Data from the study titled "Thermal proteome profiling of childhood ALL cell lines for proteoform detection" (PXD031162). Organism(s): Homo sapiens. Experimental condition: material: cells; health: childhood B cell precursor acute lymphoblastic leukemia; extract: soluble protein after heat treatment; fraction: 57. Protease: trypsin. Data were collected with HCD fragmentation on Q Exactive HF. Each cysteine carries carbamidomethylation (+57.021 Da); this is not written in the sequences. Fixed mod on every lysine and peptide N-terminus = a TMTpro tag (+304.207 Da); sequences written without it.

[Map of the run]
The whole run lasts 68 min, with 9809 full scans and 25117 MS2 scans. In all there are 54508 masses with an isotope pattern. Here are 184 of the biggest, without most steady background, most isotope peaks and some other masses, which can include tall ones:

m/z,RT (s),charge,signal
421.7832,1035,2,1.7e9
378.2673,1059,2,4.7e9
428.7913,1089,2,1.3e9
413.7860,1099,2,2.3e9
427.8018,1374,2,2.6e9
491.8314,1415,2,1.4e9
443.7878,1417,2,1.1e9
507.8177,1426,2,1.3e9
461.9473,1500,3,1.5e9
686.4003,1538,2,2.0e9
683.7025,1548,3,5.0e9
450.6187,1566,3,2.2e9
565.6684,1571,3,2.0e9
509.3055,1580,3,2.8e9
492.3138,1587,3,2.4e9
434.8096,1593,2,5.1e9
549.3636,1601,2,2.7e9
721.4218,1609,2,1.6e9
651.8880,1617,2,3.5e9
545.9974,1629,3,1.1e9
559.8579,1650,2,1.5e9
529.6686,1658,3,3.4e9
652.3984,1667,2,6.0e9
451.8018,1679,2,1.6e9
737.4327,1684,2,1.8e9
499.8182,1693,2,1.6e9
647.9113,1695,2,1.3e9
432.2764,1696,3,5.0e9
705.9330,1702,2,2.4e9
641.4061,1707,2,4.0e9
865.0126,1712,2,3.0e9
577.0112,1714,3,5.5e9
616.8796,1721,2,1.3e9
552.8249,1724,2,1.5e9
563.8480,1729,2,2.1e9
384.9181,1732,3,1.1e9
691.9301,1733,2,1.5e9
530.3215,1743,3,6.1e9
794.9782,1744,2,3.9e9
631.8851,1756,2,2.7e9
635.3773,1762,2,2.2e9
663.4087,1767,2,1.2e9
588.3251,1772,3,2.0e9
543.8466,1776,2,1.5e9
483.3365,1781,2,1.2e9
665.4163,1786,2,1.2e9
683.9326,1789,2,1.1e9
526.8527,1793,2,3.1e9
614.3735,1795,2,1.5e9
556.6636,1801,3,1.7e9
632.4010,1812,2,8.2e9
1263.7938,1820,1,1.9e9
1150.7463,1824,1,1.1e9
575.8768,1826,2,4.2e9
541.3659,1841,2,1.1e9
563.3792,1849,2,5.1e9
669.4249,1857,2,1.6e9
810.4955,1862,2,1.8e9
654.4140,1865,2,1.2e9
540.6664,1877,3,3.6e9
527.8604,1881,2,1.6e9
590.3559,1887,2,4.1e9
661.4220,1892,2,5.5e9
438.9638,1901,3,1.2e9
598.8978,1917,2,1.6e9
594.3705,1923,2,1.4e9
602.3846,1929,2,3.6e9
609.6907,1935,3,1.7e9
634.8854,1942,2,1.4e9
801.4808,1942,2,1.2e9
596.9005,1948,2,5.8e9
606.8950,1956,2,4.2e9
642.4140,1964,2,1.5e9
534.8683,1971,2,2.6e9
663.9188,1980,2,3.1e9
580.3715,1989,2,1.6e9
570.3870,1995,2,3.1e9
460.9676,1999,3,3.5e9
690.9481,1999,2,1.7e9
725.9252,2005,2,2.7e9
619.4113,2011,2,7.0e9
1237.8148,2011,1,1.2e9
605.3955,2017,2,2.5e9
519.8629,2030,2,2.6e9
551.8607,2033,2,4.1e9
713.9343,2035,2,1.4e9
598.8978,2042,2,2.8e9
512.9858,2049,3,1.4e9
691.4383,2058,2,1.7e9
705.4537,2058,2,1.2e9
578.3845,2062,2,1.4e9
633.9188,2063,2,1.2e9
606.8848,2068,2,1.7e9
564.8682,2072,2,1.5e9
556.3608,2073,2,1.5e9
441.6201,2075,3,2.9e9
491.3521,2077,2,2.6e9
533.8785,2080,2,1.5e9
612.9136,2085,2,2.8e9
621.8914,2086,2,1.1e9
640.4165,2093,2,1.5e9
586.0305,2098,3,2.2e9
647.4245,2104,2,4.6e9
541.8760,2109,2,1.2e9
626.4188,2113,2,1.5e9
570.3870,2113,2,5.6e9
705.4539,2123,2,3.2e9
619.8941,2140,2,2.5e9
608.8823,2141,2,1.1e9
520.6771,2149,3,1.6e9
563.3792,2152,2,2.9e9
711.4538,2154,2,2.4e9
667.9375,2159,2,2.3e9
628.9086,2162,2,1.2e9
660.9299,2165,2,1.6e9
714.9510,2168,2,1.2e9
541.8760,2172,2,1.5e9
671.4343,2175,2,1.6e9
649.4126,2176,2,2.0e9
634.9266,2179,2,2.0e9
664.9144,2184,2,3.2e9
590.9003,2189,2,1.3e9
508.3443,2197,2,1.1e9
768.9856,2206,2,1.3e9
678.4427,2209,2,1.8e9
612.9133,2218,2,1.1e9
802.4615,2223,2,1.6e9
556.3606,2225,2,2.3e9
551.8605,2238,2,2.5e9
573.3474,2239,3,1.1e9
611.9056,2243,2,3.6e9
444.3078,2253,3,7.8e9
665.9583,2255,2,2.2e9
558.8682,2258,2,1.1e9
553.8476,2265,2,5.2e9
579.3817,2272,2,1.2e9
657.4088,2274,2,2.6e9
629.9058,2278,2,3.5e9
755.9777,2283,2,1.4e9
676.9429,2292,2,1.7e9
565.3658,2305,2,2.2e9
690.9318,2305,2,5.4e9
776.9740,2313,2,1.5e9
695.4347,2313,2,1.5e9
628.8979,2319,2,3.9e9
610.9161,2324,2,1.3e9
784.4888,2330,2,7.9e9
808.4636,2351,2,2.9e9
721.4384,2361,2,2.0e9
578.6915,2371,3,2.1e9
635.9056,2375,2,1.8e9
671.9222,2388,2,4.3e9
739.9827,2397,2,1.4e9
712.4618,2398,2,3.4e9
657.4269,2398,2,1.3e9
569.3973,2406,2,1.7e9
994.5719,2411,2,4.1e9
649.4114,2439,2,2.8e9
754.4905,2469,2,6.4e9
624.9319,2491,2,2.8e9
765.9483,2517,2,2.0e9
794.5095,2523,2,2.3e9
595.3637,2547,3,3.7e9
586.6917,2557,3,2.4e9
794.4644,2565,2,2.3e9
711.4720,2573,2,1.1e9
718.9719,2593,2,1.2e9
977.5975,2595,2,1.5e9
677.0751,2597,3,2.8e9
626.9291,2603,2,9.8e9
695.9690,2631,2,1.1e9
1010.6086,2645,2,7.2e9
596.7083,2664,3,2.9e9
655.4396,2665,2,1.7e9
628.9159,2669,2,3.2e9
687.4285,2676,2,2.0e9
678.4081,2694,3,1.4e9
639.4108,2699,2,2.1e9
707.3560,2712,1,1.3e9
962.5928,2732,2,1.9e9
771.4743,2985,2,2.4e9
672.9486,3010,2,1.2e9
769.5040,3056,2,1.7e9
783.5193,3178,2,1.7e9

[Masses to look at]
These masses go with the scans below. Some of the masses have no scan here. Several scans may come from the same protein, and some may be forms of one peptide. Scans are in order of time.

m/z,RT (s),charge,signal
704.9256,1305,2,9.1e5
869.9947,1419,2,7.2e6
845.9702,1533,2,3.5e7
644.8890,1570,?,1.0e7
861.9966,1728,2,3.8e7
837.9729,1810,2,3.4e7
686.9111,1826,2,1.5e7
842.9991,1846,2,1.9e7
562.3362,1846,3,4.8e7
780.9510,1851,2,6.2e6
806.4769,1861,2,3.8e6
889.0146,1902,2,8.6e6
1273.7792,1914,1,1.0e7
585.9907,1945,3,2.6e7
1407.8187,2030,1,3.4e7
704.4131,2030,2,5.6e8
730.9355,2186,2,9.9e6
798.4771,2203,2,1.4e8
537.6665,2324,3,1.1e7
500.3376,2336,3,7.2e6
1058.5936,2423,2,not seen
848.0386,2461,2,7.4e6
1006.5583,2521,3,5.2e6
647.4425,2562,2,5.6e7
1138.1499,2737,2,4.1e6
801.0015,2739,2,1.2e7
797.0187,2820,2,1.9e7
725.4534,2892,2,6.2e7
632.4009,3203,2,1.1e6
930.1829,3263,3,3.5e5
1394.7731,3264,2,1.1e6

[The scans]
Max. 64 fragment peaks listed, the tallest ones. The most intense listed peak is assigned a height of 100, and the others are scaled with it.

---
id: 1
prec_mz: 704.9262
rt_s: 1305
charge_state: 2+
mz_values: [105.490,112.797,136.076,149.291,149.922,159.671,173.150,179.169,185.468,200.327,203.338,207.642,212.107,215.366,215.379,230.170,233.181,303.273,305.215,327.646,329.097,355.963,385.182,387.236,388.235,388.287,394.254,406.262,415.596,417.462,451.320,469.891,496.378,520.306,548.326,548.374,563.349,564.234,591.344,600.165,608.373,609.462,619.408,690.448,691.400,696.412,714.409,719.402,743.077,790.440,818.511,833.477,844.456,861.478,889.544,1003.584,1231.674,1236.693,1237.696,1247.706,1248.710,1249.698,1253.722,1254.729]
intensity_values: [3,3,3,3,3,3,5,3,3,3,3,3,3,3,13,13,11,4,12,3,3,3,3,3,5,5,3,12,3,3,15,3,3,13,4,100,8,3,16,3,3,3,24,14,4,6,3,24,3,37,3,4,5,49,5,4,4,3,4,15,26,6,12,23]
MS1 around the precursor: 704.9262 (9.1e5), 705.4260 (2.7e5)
Candidate sequences:
* TNAQAAPK - 99%
Fragment ions: 451.32 [y1] | 548.37 [y2] | 619.41 [y3] | 690.45 [y4] | 818.51 [y5] | 889.54 [y6] | 1003.58 [y7] | 406.26 [b1] | 520.31 [b2] | 591.34 [b3] | 719.40 [b4] | 790.44 [b5] | 861.48 [b6] | 844.46 [b6-17] | 563.35 [a3] | 833.48 [a6] | 696.41 [p-17^2] | 385.18 [internal NAQA] | 305.22 [whole tag]

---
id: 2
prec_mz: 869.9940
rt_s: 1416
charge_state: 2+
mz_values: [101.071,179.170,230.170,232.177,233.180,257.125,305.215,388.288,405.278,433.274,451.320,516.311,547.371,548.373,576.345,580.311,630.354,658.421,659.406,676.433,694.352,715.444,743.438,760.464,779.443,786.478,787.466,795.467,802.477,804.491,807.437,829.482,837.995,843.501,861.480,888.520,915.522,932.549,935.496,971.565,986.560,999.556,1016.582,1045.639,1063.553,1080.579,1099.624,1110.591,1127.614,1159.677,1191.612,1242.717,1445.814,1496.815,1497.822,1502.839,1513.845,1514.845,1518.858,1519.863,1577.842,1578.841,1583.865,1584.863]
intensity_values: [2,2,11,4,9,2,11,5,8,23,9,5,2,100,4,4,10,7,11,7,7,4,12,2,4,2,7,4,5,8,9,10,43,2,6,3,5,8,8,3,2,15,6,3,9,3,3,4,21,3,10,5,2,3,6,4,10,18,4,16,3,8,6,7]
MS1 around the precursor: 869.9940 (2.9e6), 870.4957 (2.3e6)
Candidate sequences:
* QM[Oxidation]NLQQQPK - 99%
Fragment ions: 451.32 [y1] | 548.37 [y2] | 676.43 [y3] | 804.49 [y4] | 932.55 [y5] | 1045.64 [y6] | 1159.68 [y7] | 433.27 [b1] | 580.31 [b2] | 694.35 [b3] | 807.44 [b4] | 935.50 [b5] | 1063.55 [b6] | 1191.61 [b7] | 658.42 [y3-18] | 659.41 [y3-17] | 786.48 [y4-18] | 787.47 [y4-17] | 915.52 [y5-17] | 1242.72 [y8-64] | 516.31 [b2-64] | 630.35 [b3-64] | 743.44 [b4-64] | 999.56 [b6-64] | 1127.61 [b7-64] | 405.28 [a1] | 779.44 [a4] | 838.00 [p-64^2] | 861.48 [p-17^2] | 257.13 [internal QQ] | 101.07 [immonium Q] | 305.22 [whole tag]

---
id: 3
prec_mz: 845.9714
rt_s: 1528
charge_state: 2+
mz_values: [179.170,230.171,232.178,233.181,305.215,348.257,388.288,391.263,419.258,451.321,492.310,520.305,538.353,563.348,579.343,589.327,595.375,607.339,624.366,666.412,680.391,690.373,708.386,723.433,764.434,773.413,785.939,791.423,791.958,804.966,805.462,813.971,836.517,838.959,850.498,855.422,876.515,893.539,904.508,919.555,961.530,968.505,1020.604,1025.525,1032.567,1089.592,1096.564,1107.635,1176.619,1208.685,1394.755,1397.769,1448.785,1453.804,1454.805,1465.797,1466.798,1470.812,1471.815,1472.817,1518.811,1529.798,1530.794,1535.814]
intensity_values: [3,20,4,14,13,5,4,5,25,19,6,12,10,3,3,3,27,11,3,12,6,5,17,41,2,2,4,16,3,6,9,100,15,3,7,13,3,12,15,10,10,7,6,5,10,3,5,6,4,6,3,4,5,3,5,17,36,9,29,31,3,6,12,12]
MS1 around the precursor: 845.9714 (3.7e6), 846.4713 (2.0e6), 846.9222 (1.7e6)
Candidate sequences:
* NTSTM[Oxidation]IGAGSK - 99%
Fragment ions: 451.32 [y1] | 538.35 [y2] | 595.38 [y3] | 666.41 [y4] | 723.43 [y5] | 836.52 [y6] | 419.26 [b1] | 520.31 [b2] | 607.34 [b3] | 708.39 [b4] | 855.42 [b5] | 968.51 [b6] | 1025.53 [b7] | 1096.56 [b8] | 919.56 [y7-64] | 1020.60 [y8-64] | 1107.64 [y9-64] | 1208.69 [y10-64] | 589.33 [b3-18] | 690.37 [b4-18] | 791.42 [b5-64] | 904.51 [b6-64] | 961.53 [b7-64] | 1032.57 [b8-64] | 1089.59 [b9-64] | 1176.62 [b10-64] | 391.26 [a1] | 492.31 [a2] | 579.34 [a3] | 680.39 [a4] | 813.97 [p-64^2] | 305.22 [whole tag]

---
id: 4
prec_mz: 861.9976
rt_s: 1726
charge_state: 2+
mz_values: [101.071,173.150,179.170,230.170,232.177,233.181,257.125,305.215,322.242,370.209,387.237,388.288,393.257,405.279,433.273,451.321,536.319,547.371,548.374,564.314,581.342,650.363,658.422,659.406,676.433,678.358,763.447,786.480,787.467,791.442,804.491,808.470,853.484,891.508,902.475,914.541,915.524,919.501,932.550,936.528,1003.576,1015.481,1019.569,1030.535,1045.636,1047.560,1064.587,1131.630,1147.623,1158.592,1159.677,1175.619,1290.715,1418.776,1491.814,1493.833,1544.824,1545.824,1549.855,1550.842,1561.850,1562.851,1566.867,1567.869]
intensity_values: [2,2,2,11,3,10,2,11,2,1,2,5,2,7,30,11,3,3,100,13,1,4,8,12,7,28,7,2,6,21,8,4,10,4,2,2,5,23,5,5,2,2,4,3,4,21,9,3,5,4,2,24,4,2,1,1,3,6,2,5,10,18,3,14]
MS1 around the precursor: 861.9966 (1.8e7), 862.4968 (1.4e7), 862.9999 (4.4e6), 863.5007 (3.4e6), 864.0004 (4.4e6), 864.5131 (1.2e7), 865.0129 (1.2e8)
Against scan 2, this peptide measures about 15.99 Da lighter. Shared peaks include that scan's b1, y1, y2, y3, y4, y5, y6 and y7. Shifted by that mass: scan 2's b2 to 564.31, b3 to 678.36, b4 to 791.44, b5 to 919.50, b6 to 1047.56.
Candidate sequences:
* QMNLQQQPK - 99%
Fragment ions: 451.32 [y1] | 548.37 [y2] | 676.43 [y3] | 804.49 [y4] | 932.55 [y5] | 1045.64 [y6] | 1159.68 [y7] | 1290.72 [y8] | 433.27 [b1] | 564.31 [b2] | 678.36 [b3] | 791.44 [b4] | 919.50 [b5] | 1047.56 [b6] | 1175.62 [b7] | 658.42 [y3-18] | 659.41 [y3-17] | 786.48 [y4-18] | 787.47 [y4-17] | 915.52 [y5-17] | 902.48 [b5-17] | 1030.54 [b6-17] | 1158.59 [b7-17] | 405.28 [a1] | 536.32 [a2] | 650.36 [a3] | 763.45 [a4] | 891.51 [a5] | 1019.57 [a6] | 1147.62 [a7] | 853.48 [p-17^2] | 257.13 [internal QQ] | 370.21 [internal LQQ] | 101.07 [immonium Q] | 305.22 [whole tag]

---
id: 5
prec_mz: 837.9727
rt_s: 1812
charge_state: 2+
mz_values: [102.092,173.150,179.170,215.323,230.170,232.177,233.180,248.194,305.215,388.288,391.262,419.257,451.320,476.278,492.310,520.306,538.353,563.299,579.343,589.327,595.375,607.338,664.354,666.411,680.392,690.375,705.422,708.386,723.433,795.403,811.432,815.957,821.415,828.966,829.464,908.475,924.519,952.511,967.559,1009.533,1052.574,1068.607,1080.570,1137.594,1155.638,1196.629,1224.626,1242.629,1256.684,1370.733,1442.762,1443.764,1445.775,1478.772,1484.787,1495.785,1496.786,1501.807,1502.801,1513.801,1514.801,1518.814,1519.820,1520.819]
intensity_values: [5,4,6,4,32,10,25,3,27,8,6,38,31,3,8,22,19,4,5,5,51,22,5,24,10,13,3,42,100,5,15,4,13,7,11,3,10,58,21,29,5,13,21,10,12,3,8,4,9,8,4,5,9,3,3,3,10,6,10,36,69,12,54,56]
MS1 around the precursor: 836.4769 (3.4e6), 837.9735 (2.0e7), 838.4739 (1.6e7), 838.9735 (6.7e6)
Against scan 3, the neutral mass is about 16.00 Da lighter. Recurring here: scan 3's b2, b3, b4, y1, y2, y3, y4 and y5. Moved by the same mass: scan 3's b6 to 952.51, b7 to 1009.53, b8 to 1080.57.
Candidate sequences:
* NTSTMIGAGSK - 99%
Fragment ions: 451.32 [y1] | 538.35 [y2] | 595.38 [y3] | 666.41 [y4] | 723.43 [y5] | 967.56 [y7] | 1068.61 [y8] | 1155.64 [y9] | 1256.68 [y10] | 419.26 [b1] | 520.31 [b2] | 607.34 [b3] | 708.39 [b4] | 952.51 [b6] | 1009.53 [b7] | 1080.57 [b8] | 1137.59 [b9] | 1224.63 [b10] | 705.42 [y5-18] | 589.33 [b3-18] | 690.38 [b4-18] | 821.42 [b5-18] | 391.26 [a1] | 492.31 [a2] | 579.34 [a3] | 680.39 [a4] | 924.52 [a6] | 1052.57 [a8] | 1196.63 [a10] | 828.97 [p-18^2] | 829.46 [p-17^2] | 305.22 [whole tag]

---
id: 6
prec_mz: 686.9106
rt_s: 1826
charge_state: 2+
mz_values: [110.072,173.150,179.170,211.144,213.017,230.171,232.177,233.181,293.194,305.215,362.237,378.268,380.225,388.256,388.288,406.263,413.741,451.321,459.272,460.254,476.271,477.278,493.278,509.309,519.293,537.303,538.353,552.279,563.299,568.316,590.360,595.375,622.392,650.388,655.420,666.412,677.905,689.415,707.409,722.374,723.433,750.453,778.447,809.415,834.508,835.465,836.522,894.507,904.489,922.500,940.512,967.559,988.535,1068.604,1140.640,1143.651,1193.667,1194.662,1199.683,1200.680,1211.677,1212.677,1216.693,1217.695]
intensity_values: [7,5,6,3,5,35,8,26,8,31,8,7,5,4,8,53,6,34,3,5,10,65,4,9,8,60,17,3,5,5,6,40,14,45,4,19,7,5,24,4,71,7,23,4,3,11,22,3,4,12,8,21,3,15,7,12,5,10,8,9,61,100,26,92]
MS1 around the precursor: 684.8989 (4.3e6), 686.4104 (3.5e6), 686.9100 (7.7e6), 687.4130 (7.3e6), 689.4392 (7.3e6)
Compared with scan 5, this peptide measures about 302.12 Da lighter. Recurring here: that scan's y1, y2, y3, y4, y5 and y7. Shifted by that mass: scan 5's b4 to 406.26 (b1 here), b6 to 650.39 (b3 here), b7 to 707.41 (b4 here), b8 to 778.45 (b5 here), b9 to 835.47 (b6 here).
Candidate sequences:
* TMIGAGSK - 99%
Fragment ions: 451.32 [y1] | 538.35 [y2] | 595.38 [y3] | 666.41 [y4] | 723.43 [y5] | 836.52 [y6] | 967.56 [y7] | 406.26 [b1] | 537.30 [b2] | 650.39 [b3] | 707.41 [b4] | 778.45 [b5] | 835.47 [b6] | 922.50 [b7] | 519.29 [b2-18] | 904.49 [b7-18] | 378.27 [a1] | 509.31 [a2] | 622.39 [a3] | 750.45 [a5] | 894.51 [a7] | 677.91 [p-18^2] | 305.22 [whole tag]

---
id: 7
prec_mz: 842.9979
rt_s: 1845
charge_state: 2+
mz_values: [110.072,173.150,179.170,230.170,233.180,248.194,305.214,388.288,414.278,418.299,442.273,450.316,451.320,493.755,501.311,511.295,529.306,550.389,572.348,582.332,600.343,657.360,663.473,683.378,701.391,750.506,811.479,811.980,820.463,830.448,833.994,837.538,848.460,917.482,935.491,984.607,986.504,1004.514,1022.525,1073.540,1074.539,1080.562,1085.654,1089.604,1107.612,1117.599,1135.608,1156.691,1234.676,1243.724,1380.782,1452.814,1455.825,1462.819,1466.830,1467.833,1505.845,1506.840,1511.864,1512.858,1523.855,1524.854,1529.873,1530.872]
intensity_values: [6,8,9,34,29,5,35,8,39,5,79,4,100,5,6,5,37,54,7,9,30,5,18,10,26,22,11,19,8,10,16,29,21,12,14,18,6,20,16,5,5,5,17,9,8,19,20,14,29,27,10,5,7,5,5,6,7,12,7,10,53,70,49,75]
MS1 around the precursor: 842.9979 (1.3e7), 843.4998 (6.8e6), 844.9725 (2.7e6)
Candidate sequences:
* HSATFSSIVK - 99%
Fragment ions: 451.32 [y1] | 550.39 [y2] | 663.47 [y3] | 750.51 [y4] | 837.54 [y5] | 984.61 [y6] | 1085.65 [y7] | 1156.69 [y8] | 1243.72 [y9] | 442.27 [b1] | 529.31 [b2] | 600.34 [b3] | 701.39 [b4] | 848.46 [b5] | 935.49 [b6] | 1022.53 [b7] | 1135.61 [b8] | 1234.68 [b9] | 511.30 [b2-18] | 582.33 [b3-18] | 683.38 [b4-18] | 830.45 [b5-18] | 917.48 [b6-18] | 1004.51 [b7-18] | 1117.60 [b8-18] | 414.28 [a1] | 501.31 [a2] | 572.35 [a3] | 820.46 [a5] | 1107.61 [a8] | 833.99 [p-18^2] | 110.07 [immonium H] | 305.21 [whole tag]

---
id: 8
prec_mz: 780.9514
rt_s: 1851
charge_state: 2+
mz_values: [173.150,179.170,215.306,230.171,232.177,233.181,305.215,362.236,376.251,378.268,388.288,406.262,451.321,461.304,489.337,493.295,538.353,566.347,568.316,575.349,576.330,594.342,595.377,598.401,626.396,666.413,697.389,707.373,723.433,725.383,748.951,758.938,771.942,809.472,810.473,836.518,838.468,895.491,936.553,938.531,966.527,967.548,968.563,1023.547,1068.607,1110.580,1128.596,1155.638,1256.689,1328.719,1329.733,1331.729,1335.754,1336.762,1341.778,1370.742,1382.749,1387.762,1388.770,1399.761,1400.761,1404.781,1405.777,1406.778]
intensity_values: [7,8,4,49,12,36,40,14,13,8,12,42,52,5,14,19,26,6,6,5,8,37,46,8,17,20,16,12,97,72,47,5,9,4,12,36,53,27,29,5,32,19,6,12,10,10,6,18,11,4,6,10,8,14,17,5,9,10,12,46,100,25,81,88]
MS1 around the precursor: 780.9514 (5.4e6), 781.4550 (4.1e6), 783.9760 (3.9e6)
Against scan 5, this peptide measures about 114.04 Da lighter. Shared peaks include that scan's y1, y2, y3, y4, y5, y8 and y9. Shifted by that mass: that scan's b2 to 406.26 (b1 here), b3 to 493.30 (b2 here), b4 to 594.34 (b3 here), b6 to 838.47 (b5 here), b7 to 895.49 (b6 here).
Candidate sequences:
* TSTMIGAGSK - 99%
Fragment ions: 451.32 [y1] | 538.35 [y2] | 595.38 [y3] | 666.41 [y4] | 723.43 [y5] | 836.52 [y6] | 1068.61 [y8] | 1155.64 [y9] | 406.26 [b1] | 493.30 [b2] | 594.34 [b3] | 725.38 [b4] | 838.47 [b5] | 895.49 [b6] | 966.53 [b7] | 1023.55 [b8] | 1110.58 [b9] | 576.33 [b3-18] | 707.37 [b4-18] | 378.27 [a1] | 566.35 [a3] | 697.39 [a4] | 810.47 [a5] | 938.53 [a7] | 771.94 [p-18^2] | 305.22 [whole tag]

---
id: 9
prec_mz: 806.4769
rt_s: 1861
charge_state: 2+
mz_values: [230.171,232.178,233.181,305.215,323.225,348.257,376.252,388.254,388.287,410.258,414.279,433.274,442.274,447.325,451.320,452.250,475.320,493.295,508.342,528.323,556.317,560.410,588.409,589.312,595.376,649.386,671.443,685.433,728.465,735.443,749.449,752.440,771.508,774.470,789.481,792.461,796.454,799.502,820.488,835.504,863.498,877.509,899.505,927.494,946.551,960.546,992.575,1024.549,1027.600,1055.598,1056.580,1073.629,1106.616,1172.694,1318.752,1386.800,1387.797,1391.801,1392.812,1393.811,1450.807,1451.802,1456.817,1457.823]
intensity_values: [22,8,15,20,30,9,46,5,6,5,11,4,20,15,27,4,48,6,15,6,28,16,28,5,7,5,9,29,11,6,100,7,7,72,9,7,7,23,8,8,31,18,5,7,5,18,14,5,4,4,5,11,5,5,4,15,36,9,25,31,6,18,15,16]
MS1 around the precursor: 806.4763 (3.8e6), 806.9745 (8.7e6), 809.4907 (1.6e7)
Candidate sequences:
* AVIM[Oxidation]GAPGSGK - 99%
Fragment ions: 451.32 [y1] | 508.34 [y2] | 595.38 [y3] | 749.45 [y5] | 820.49 [y6] | 877.51 [y7] | 1024.55 [y8] | 376.25 [b1] | 475.32 [b2] | 588.41 [b3] | 735.44 [b4] | 792.46 [b5] | 863.50 [b6] | 960.55 [b7] | 1073.63 [y9-64] | 1172.69 [y10-64] | 671.44 [b4-64] | 728.47 [b5-64] | 799.50 [b6-64] | 348.26 [a1] | 447.33 [a2] | 560.41 [a3] | 835.50 [a6] | 774.47 [p-64^2] | 305.22 [whole tag]

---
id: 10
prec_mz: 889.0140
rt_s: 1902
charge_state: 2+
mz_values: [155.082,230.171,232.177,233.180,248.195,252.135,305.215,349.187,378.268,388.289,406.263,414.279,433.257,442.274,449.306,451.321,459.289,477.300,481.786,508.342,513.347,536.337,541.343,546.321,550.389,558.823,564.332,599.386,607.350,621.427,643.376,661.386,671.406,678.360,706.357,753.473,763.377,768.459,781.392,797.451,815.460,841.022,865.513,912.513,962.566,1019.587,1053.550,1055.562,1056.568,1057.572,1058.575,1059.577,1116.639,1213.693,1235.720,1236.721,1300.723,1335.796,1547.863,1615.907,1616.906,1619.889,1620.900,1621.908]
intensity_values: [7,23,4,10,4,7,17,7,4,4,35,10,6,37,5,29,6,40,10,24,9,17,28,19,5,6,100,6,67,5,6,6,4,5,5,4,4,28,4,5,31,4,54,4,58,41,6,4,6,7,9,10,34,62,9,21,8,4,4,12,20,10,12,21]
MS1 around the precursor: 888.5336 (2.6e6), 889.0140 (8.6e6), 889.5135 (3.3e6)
Candidate sequences:
* TASPPGPPPYGK - 99%
Fragment ions: 451.32 [y1] | 508.34 [y2] | 671.41 [y3] | 768.46 [y4] | 865.51 [y5] | 962.57 [y6] | 481.79 [y6^2] | 1019.59 [y7] | 1116.64 [y8] | 558.82 [y8^2] | 1213.69 [y9] | 607.35 [y9^2] | 1300.72 [y10] | 406.26 [b1] | 477.30 [b2] | 564.33 [b3] | 661.39 [b4] | 815.46 [b6] | 912.51 [b7] | 459.29 [b2-18] | 546.32 [b3-18] | 643.38 [b4-18] | 797.45 [b6-18] | 378.27 [a1] | 449.31 [a2] | 536.34 [a3] | 155.08 [internal PG] | 252.14 [internal PPG] | 349.19 [internal PPGP] | 305.22 [whole tag]

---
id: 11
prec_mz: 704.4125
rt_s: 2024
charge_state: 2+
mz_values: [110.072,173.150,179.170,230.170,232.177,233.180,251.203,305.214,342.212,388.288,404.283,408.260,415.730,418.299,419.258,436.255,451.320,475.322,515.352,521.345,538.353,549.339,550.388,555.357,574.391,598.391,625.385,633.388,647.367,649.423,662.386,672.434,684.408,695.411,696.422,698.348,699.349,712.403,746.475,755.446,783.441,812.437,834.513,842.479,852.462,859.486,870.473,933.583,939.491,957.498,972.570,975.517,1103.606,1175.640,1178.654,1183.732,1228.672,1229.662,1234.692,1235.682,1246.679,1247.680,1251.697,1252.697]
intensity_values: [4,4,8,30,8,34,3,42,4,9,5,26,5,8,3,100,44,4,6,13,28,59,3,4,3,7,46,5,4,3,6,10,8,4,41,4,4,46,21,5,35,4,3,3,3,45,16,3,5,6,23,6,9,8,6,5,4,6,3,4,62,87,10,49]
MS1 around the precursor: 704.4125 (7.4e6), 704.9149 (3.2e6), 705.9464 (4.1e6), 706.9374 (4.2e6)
Candidate sequences:
* MIYASSK - 99%
Fragment ions: 451.32 [y1] | 538.35 [y2] | 625.39 [y3] | 696.42 [y4] | 859.49 [y5] | 972.57 [y6] | 436.26 [b1] | 549.34 [b2] | 712.40 [b3] | 783.44 [b4] | 870.47 [b5] | 957.50 [b6] | 852.46 [b5-18] | 939.49 [b6-18] | 408.26 [a1] | 521.35 [a2] | 684.41 [a3] | 755.45 [a4] | 842.48 [a5] | 695.41 [p-18^2] | 305.21 [whole tag]

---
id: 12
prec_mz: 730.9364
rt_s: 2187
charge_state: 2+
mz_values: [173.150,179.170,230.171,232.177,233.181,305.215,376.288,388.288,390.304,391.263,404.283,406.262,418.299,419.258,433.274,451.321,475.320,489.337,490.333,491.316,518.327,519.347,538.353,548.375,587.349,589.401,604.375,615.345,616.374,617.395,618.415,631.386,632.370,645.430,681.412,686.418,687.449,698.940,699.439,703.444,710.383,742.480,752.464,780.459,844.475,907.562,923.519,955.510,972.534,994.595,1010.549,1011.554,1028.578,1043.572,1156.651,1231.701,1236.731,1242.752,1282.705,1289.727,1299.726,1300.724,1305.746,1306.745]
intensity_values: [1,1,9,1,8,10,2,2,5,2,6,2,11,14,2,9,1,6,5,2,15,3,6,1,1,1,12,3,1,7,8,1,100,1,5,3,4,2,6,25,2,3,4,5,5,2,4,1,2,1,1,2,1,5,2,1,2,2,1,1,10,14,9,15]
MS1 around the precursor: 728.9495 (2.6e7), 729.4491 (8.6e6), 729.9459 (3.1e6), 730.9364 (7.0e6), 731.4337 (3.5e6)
Candidate sequences:
* LAQYE[Methyl]SK - 90%
Fragment ions: 451.32 [y1] | 538.35 [y2] | 681.41 [y3] | 844.48 [y4] | 972.53 [y5] | 1043.57 [y6] | 418.30 [b1] | 489.34 [b2] | 617.40 [b3] | 780.46 [b4] | 923.52 [b5] | 1010.55 [b6] | 955.51 [y5-17] | 390.30 [a1] | 589.40 [a3] | 752.46 [a4] | 305.22 [whole tag] | 1011.55 [b6 isotope]

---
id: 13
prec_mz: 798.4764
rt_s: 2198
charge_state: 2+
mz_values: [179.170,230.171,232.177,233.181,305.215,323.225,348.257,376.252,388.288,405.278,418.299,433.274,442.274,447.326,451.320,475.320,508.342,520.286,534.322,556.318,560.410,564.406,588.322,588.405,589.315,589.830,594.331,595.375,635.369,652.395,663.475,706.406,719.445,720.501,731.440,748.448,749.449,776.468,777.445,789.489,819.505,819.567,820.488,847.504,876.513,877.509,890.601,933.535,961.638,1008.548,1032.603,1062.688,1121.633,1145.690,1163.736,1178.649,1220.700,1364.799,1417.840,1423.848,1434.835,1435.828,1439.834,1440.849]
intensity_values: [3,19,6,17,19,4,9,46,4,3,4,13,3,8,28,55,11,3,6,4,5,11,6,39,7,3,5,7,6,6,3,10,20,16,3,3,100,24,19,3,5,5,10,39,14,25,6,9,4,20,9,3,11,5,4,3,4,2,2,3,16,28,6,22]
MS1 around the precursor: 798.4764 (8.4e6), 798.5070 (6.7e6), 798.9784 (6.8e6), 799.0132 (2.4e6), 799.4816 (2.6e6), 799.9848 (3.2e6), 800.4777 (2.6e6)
Relative to scan 9, the neutral mass is about 16.00 Da lighter. Recurring here: scan 9's b2, b3, y1, y2, y3, y5, y6 and y7. Shifted by that mass: that scan's b4 to 719.45, b5 to 776.47, b6 to 847.50, y8 to 1008.55.
Candidate sequences:
* AVIMGAPGSGK - 99%
Fragment ions: 451.32 [y1] | 508.34 [y2] | 595.38 [y3] | 652.40 [y4] | 749.45 [y5] | 820.49 [y6] | 877.51 [y7] | 1008.55 [y8] | 1121.63 [y9] | 1220.70 [y10] | 376.25 [b1] | 475.32 [b2] | 588.41 [b3] | 719.45 [b4] | 776.47 [b5] | 847.50 [b6] | 635.37 [y4-17] | 731.44 [y5-18] | 348.26 [a1] | 447.33 [a2] | 560.41 [a3] | 819.51 [a6] | 305.22 [whole tag]

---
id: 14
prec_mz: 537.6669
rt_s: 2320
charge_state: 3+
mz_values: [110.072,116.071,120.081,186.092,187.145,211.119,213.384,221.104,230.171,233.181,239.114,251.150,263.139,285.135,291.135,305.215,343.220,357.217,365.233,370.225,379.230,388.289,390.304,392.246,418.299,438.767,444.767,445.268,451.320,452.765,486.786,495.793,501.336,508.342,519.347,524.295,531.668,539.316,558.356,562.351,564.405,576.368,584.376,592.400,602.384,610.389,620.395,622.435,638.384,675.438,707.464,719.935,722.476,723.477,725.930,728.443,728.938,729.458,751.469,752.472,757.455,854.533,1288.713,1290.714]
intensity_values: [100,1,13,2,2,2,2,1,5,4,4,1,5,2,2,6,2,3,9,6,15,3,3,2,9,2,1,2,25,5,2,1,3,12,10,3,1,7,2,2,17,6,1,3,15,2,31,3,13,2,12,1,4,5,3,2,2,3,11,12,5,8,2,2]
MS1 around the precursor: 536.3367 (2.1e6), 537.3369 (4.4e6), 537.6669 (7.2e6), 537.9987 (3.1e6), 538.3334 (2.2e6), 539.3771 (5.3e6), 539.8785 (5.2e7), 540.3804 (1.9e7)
Candidate sequences:
* ITTHFE[Methyl]LK - 90%
Fragment ions: 451.32 [y1] | 564.41 [y2] | 707.46 [y3] | 854.53 [y4] | 418.30 [b1] | 519.35 [b2] | 620.40 [b3] | 757.46 [b4] | 379.23 [b4^2] | 452.77 [b5^2] | 524.30 [b6^2] | 501.34 [b2-18] | 602.38 [b3-18] | 370.23 [b4-18^2] | 390.30 [a1] | 592.40 [a3] | 729.46 [a4] | 211.12 [internal TH-28] | 221.10 [internal TH-18] | 239.11 [internal TH] | 263.14 [internal FE[Methyl]-28] | 285.14 [internal HF] | 291.14 [internal FE[Methyl]] | 110.07 [immonium H] | 120.08 [immonium F] | 305.22 [whole tag]

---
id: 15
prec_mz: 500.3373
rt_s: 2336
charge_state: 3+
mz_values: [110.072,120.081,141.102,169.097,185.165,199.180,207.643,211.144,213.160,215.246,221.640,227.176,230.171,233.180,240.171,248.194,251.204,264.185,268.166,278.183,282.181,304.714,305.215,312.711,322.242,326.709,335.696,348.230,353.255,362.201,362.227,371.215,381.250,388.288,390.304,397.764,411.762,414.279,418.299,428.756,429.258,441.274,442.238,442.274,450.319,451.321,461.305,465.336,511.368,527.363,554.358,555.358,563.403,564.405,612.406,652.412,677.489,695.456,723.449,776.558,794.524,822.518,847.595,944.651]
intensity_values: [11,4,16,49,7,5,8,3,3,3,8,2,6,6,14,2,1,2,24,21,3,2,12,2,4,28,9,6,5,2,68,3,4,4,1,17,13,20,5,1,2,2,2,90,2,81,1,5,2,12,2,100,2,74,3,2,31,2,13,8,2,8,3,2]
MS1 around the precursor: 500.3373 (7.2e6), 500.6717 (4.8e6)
Candidate sequences:
* HLPAVILK - 95%
Fragment ions: 451.32 [y1] | 564.41 [y2] | 677.49 [y3] | 776.56 [y4] | 847.60 [y5] | 944.65 [y6] | 442.27 [b1] | 221.64 [b1^2] | 555.36 [b2] | 278.18 [b2^2] | 652.41 [b3] | 326.71 [b3^2] | 723.45 [b4] | 362.23 [b4^2] | 822.52 [b5] | 411.76 [b5^2] | 414.28 [a1] | 527.36 [a2] | 695.46 [a4] | 794.52 [a5] | 141.10 [internal PA-28] | 169.10 [internal PA] | 185.17 [internal VI-28] | 199.18 [internal IL-28] | 211.14 [internal LP] | 213.16 [internal VI] | 227.18 [internal IL] | 268.17 [internal PAV] | 282.18 [internal LPA] | 381.25 [internal LPAV] | 110.07 [immonium H] | 305.22 [whole tag]

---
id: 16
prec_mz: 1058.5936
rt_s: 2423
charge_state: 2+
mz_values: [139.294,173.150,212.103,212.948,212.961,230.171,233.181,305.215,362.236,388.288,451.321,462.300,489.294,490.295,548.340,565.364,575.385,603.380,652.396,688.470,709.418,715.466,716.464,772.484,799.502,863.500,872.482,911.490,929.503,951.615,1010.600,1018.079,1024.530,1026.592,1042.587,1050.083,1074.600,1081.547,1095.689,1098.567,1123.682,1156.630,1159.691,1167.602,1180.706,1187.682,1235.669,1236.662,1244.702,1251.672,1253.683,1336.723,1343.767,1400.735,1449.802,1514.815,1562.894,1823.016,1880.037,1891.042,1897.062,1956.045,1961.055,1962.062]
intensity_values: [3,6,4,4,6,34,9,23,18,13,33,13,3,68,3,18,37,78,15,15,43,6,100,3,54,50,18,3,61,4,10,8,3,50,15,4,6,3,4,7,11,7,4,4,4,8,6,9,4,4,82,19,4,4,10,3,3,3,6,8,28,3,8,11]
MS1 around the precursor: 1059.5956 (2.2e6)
Candidate sequences:
* GQILM[Oxidation]PNIGYGSNK - 99%
Fragment ions: 451.32 [y1] | 565.36 [y2] | 652.40 [y3] | 709.42 [y4] | 872.48 [y5] | 929.50 [y6] | 1042.59 [y7] | 1156.63 [y8] | 1253.68 [y9] | 362.24 [b1] | 490.30 [b2] | 603.38 [b3] | 716.46 [b4] | 863.50 [b5] | 1074.60 [b7] | 1187.68 [b8] | 1244.70 [b9] | 548.34 [y2-17] | 911.49 [y6-18] | 1235.67 [y9-18] | 1236.66 [y9-17] | 1336.72 [y10-64] | 1449.80 [y11-64] | 1562.89 [y12-64] | 799.50 [b5-64] | 1010.60 [b7-64] | 1123.68 [b8-64] | 1180.71 [b9-64] | 1343.77 [b10-64] | 462.30 [a2] | 575.39 [a3] | 688.47 [a4] | 1159.69 [a8] | 1026.59 [p-64^2] | 1050.08 [p-17^2] | 212.10 [internal PN] | 305.22 [whole tag]

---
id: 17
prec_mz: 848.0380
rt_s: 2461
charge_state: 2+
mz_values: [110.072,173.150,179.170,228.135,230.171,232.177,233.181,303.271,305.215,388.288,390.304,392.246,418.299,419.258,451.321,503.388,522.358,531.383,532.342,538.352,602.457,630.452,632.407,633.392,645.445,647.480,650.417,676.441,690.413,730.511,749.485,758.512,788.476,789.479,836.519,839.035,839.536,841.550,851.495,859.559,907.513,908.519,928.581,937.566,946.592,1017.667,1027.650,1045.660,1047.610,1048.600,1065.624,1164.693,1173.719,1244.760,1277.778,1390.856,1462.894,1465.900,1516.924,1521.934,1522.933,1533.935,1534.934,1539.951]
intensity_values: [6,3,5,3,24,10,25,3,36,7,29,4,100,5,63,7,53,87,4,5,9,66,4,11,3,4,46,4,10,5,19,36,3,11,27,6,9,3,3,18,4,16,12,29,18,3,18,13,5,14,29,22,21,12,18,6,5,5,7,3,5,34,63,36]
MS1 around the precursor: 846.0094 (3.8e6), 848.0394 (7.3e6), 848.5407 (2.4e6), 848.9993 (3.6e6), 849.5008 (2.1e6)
Candidate sequences:
* LLVQTSVQAK - 99%
Fragment ions: 451.32 [y1] | 522.36 [y2] | 650.42 [y3] | 749.49 [y4] | 836.52 [y5] | 937.57 [y6] | 1065.62 [y7] | 1164.69 [y8] | 1277.78 [y9] | 418.30 [b1] | 531.38 [b2] | 630.45 [b3] | 758.51 [b4] | 859.56 [b5] | 946.59 [b6] | 1045.66 [b7] | 1173.72 [b8] | 1244.76 [b9] | 632.41 [y3-18] | 633.39 [y3-17] | 1047.61 [y7-18] | 1048.60 [y7-17] | 841.55 [b5-18] | 928.58 [b6-18] | 1027.65 [b7-18] | 390.30 [a1] | 503.39 [a2] | 602.46 [a3] | 730.51 [a4] | 1017.67 [a7] | 839.04 [p-18^2] | 228.14 [internal VQ] | 305.22 [whole tag] | 839.54 [p-18^2 isotope]

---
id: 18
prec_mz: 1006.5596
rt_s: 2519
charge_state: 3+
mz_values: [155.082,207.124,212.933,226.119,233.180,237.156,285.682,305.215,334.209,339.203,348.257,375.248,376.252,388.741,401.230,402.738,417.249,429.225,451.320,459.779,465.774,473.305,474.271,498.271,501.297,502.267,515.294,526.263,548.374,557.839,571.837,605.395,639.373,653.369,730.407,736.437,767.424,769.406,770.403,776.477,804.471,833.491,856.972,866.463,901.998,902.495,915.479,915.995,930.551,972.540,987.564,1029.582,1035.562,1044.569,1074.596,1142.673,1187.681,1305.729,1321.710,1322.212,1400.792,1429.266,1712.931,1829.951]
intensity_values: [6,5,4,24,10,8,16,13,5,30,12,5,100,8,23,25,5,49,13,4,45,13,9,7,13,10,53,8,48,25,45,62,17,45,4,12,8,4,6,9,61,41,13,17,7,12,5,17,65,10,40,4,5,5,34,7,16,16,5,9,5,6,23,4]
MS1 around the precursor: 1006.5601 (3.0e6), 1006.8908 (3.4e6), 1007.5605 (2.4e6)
Candidate sequences:
* APPPHPQLYPGGTGGVLSGPPMGPK - 99%
Fragment ions: 451.32 [y1] | 548.37 [y2] | 605.40 [y3] | 736.44 [y4] | 833.49 [y5] | 417.25 [y5^2] | 465.77 [y6^2] | 987.56 [y7] | 1074.60 [y8] | 1187.68 [y9] | 1400.79 [y12] | 1712.93 [y16] | 856.97 [y16^2] | 1321.71 [y24^2] | 376.25 [b1] | 473.31 [b2] | 804.47 [b5] | 402.74 [b5^2] | 1029.58 [b7] | 515.29 [b7^2] | 1142.67 [b8] | 571.84 [b8^2] | 1305.73 [b9] | 653.37 [b9^2] | 730.41 [b11^2] | 866.46 [b15^2] | 916.00 [b16^2] | 972.54 [b17^2] | 1044.57 [b19^2] | 1035.56 [b19-18^2] | 348.26 [a1] | 776.48 [a5] | 155.08 [internal PG] | 226.12 [internal PQ] | 339.20 [internal PQL] | 429.23 [internal PPPH] | 502.27 [internal PQLY] | 305.22 [whole tag] | 1322.21 [y24^2 isotope]

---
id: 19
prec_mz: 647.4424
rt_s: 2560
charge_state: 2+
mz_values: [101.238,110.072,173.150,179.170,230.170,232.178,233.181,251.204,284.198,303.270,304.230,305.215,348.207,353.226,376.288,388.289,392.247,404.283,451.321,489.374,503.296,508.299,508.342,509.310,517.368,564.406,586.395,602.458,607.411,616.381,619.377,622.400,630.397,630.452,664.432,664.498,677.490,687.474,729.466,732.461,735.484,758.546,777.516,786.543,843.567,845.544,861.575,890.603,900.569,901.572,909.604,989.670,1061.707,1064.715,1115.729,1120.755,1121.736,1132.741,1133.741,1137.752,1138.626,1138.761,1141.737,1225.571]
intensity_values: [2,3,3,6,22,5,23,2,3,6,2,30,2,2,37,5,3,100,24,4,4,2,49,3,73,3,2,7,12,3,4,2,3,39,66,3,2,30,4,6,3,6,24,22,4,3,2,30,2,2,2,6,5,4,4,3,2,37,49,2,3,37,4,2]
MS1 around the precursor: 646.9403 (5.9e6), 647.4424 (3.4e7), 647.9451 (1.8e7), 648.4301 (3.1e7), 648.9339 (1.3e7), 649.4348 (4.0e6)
Candidate sequences:
* VLIGVGK - 99%
Fragment ions: 451.32 [y1] | 508.34 [y2] | 607.41 [y3] | 664.43 [y4] | 777.52 [y5] | 890.60 [y6] | 404.28 [b1] | 517.37 [b2] | 630.45 [b3] | 687.47 [b4] | 786.54 [b5] | 843.57 [b6] | 376.29 [a1] | 489.37 [a2] | 602.46 [a3] | 758.55 [a5] | 284.20 [internal LIG] | 305.22 [whole tag]

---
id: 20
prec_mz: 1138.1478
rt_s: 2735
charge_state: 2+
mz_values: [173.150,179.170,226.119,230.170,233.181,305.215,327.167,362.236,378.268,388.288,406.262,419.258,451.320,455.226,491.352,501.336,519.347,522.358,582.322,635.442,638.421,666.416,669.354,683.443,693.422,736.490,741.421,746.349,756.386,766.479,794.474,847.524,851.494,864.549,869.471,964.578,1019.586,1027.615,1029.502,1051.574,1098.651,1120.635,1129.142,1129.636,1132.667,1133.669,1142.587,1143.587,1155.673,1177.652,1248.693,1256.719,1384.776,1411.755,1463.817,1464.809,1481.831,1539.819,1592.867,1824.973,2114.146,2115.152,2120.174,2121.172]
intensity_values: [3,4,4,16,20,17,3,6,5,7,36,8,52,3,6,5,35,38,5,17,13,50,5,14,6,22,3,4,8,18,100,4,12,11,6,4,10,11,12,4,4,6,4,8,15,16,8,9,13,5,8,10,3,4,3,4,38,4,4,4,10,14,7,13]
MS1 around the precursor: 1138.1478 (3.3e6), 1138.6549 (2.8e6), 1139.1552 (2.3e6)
Candidate sequences:
* TLFQPQTGAYQTLAK - 99%
Fragment ions: 451.32 [y1] | 522.36 [y2] | 635.44 [y3] | 736.49 [y4] | 864.55 [y5] | 1027.62 [y6] | 1098.65 [y7] | 1155.67 [y8] | 1256.72 [y9] | 1384.78 [y10] | 1481.83 [y11] | 741.42 [y11^2] | 406.26 [b1] | 519.35 [b2] | 666.42 [b3] | 794.47 [b4] | 1019.59 [b6] | 1120.64 [b7] | 1177.65 [b8] | 1248.69 [b9] | 1411.76 [b10] | 1539.82 [b11] | 1824.97 [b14] | 847.52 [y5-17] | 1463.82 [y11-18] | 1464.81 [y11-17] | 1592.87 [y12-17] | 501.34 [b2-18] | 378.27 [a1] | 491.35 [a2] | 638.42 [a3] | 766.48 [a4] | 1129.14 [p-18^2] | 1129.64 [p-17^2] | 226.12 [internal QP] | 327.17 [internal PQT] | 455.23 [internal QPQT] | 305.22 [whole tag]
Likely also present: NYSSICLPAIGTGNAK [z=2] - 582.32 [b2] | 669.35 [b3] | 693.42 [y4] | 756.39 [b4] | 851.49 [y6] | 869.47 [b5] | 964.58 [y7] | 1029.50 [b6] | 1132.67 [y9] | 1142.59 [b7]

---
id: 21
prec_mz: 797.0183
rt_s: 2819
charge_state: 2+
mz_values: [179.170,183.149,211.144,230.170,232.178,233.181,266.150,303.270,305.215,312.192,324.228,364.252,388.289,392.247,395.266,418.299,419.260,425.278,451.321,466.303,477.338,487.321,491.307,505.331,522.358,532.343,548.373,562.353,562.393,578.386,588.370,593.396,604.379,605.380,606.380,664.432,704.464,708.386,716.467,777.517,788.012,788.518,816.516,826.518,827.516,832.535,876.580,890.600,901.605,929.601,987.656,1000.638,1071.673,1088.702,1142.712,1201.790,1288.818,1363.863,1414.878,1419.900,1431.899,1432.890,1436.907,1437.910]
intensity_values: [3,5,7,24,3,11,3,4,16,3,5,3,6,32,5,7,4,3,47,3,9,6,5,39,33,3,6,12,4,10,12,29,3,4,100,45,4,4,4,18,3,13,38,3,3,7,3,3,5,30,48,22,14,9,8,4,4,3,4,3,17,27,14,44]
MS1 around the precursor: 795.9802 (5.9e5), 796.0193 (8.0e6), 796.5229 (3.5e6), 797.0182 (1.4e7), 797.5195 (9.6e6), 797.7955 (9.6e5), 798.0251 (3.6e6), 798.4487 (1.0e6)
Candidate sequences:
* SLTPLIAAAK - 99%
Fragment ions: 451.32 [y1] | 522.36 [y2] | 593.40 [y3] | 664.43 [y4] | 777.52 [y5] | 890.60 [y6] | 987.66 [y7] | 1088.70 [y8] | 1201.79 [y9] | 392.25 [b1] | 505.33 [b2] | 606.38 [b3] | 816.52 [b5] | 929.60 [b6] | 1000.64 [b7] | 1071.67 [b8] | 1142.71 [b9] | 487.32 [b2-18] | 588.37 [b3-18] | 364.25 [a1] | 477.34 [a2] | 578.39 [a3] | 788.52 [a5] | 901.61 [a6] | 788.01 [p-18^2] | 183.15 [internal PL-28] | 211.14 [internal PL] | 312.19 [internal LTP] | 324.23 [internal PLI] | 395.27 [internal PLIA] | 425.28 [internal LTPL] | 466.30 [internal PLIAA] | 305.22 [whole tag]

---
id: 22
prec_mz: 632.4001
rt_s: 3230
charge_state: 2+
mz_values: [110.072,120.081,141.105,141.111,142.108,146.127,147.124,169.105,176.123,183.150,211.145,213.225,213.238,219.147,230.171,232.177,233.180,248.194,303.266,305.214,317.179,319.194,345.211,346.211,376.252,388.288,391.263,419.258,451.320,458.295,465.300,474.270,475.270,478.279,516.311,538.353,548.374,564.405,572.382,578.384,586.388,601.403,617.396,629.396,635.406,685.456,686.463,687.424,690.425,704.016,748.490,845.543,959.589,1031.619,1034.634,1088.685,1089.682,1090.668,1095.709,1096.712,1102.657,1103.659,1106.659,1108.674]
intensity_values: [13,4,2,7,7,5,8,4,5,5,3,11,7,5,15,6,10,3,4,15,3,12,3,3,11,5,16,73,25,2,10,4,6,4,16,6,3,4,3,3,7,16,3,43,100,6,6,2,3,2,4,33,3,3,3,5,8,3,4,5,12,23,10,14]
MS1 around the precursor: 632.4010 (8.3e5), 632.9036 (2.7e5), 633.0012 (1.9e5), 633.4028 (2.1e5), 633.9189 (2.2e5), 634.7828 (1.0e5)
Candidate sequences: no peptide assigned

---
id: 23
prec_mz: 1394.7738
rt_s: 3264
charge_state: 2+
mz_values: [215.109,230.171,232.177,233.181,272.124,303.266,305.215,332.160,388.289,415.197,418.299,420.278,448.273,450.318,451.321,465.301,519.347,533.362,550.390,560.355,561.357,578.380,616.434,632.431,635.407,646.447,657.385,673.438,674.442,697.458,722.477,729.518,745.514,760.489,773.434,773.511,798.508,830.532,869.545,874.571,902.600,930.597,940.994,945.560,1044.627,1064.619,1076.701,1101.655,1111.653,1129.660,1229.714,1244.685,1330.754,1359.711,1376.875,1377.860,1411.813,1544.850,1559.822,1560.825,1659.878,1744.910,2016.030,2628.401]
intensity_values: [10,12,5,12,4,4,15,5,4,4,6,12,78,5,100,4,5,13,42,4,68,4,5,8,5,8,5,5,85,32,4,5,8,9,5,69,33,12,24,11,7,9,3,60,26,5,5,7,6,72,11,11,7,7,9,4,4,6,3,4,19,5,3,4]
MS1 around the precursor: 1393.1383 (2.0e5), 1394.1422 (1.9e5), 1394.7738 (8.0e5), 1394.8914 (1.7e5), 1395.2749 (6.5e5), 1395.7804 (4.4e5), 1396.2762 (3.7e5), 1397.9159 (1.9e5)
Candidate sequences:
* E[Methyl]ILVGDVGQTVDDPYATFVK - 90%
Fragment ions: 451.32 [y1] | 550.39 [y2] | 697.46 [y3] | 798.51 [y4] | 869.55 [y5] | 1129.66 [y7] | 1244.69 [y8] | 1359.71 [y9] | 1559.82 [y11] | 1744.91 [y13] | 2016.03 [y16] | 448.27 [b1] | 561.36 [b2] | 674.44 [b3] | 773.51 [b4] | 830.53 [b5] | 945.56 [b6] | 1044.63 [b7] | 1101.66 [b8] | 1229.71 [b9] | 1330.75 [b10] | 1544.85 [b12] | 1659.88 [b13] | 1111.65 [y7-18] | 1411.81 [b11-18] | 420.28 [a1] | 533.36 [a2] | 646.45 [a3] | 745.51 [a4] | 272.12 [internal VGD] | 332.16 [internal PYA] | 305.22 [whole tag] | 1560.83 [y11 isotope]

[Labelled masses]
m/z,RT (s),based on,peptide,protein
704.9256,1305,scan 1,TNAQAAPK,MAP1S
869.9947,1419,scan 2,QM[Oxidation]NLQQQPK,PAK1 (or a close relative)
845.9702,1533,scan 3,NTSTM[Oxidation]IGAGSK,PAK1
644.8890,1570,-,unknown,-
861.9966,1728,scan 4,QMNLQQQPK,PAK1 (or a close relative)
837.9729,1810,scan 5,NTSTMIGAGSK,PAK1
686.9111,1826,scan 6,TMIGAGSK,PAK1
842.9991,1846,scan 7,HSATFSSIVK,MAP1S
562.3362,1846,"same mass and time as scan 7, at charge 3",HSATFSSIVK,MAP1S
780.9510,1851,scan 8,TSTMIGAGSK,PAK1
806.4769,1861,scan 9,AVIM[Oxidation]GAPGSGK,AK3
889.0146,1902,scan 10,TASPPGPPPYGK,ATN1
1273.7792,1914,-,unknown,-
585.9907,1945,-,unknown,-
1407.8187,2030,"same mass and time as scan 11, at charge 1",MIYASSK,CFL1 (or a close relative)
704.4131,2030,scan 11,MIYASSK,CFL1 (or a close relative)
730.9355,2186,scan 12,LAQYE[Methyl]SK,EEF1B2
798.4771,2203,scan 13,AVIMGAPGSGK,AK3
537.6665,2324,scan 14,ITTHFE[Methyl]LK,AK3
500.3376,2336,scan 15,HLPAVILK,ARHGAP1 (or a close relative)
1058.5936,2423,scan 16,GQILM[Oxidation]PNIGYGSNK,RPL32
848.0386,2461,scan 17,LLVQTSVQAK,RFX1
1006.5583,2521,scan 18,APPPHPQLYPGGTGGVLSGPPMGPK,ATN1
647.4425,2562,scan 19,VLIGVGK,SF3B3
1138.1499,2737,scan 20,TLFQPQTGAYQTLAK,SEC24C
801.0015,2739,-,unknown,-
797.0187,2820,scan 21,SLTPLIAAAK,PAK1
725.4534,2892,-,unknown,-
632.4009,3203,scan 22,unknown,-
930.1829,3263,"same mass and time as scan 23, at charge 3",E[Methyl]ILVGDVGQTVDDPYATFVK,CFL1
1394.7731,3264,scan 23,E[Methyl]ILVGDVGQTVDDPYATFVK,CFL1

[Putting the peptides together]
- Scans 1 and 7: 2 peptides of Microtubule-associated protein 1S (MAP1S, Q66K74). These scans cover residues 64-73 and 554-561 of its 1059 residues.
- Scans 2, 3, 4, 5, 6, 8 and 21: 5 peptides of Serine/threonine-protein kinase PAK 1 (PAK1, Q13153). These scans cover residues 19-29, 300-308 and 529-538 of its 545 residues. 1 of the peptides could also come from a close relative.
- Scans 9, 13 and 14: 2 peptides of GTP:AMP phosphotransferase AK3, mitochondrial (AK3, Q9UIJ7). These scans cover residues 10-20 and 27-34 of its 227 residues.
- Scans 10 and 18: 2 peptides of Atrophin-1 (ATN1, P54259). These scans cover residues 212-236 and 630-641 of its 1190 residues.
- Scans 11 and 23: 2 peptides of Cofilin-1 (CFL1, P23528). These scans cover residues 54-73 and 115-121 of its 166 residues. 1 of the peptides could also come from a close relative.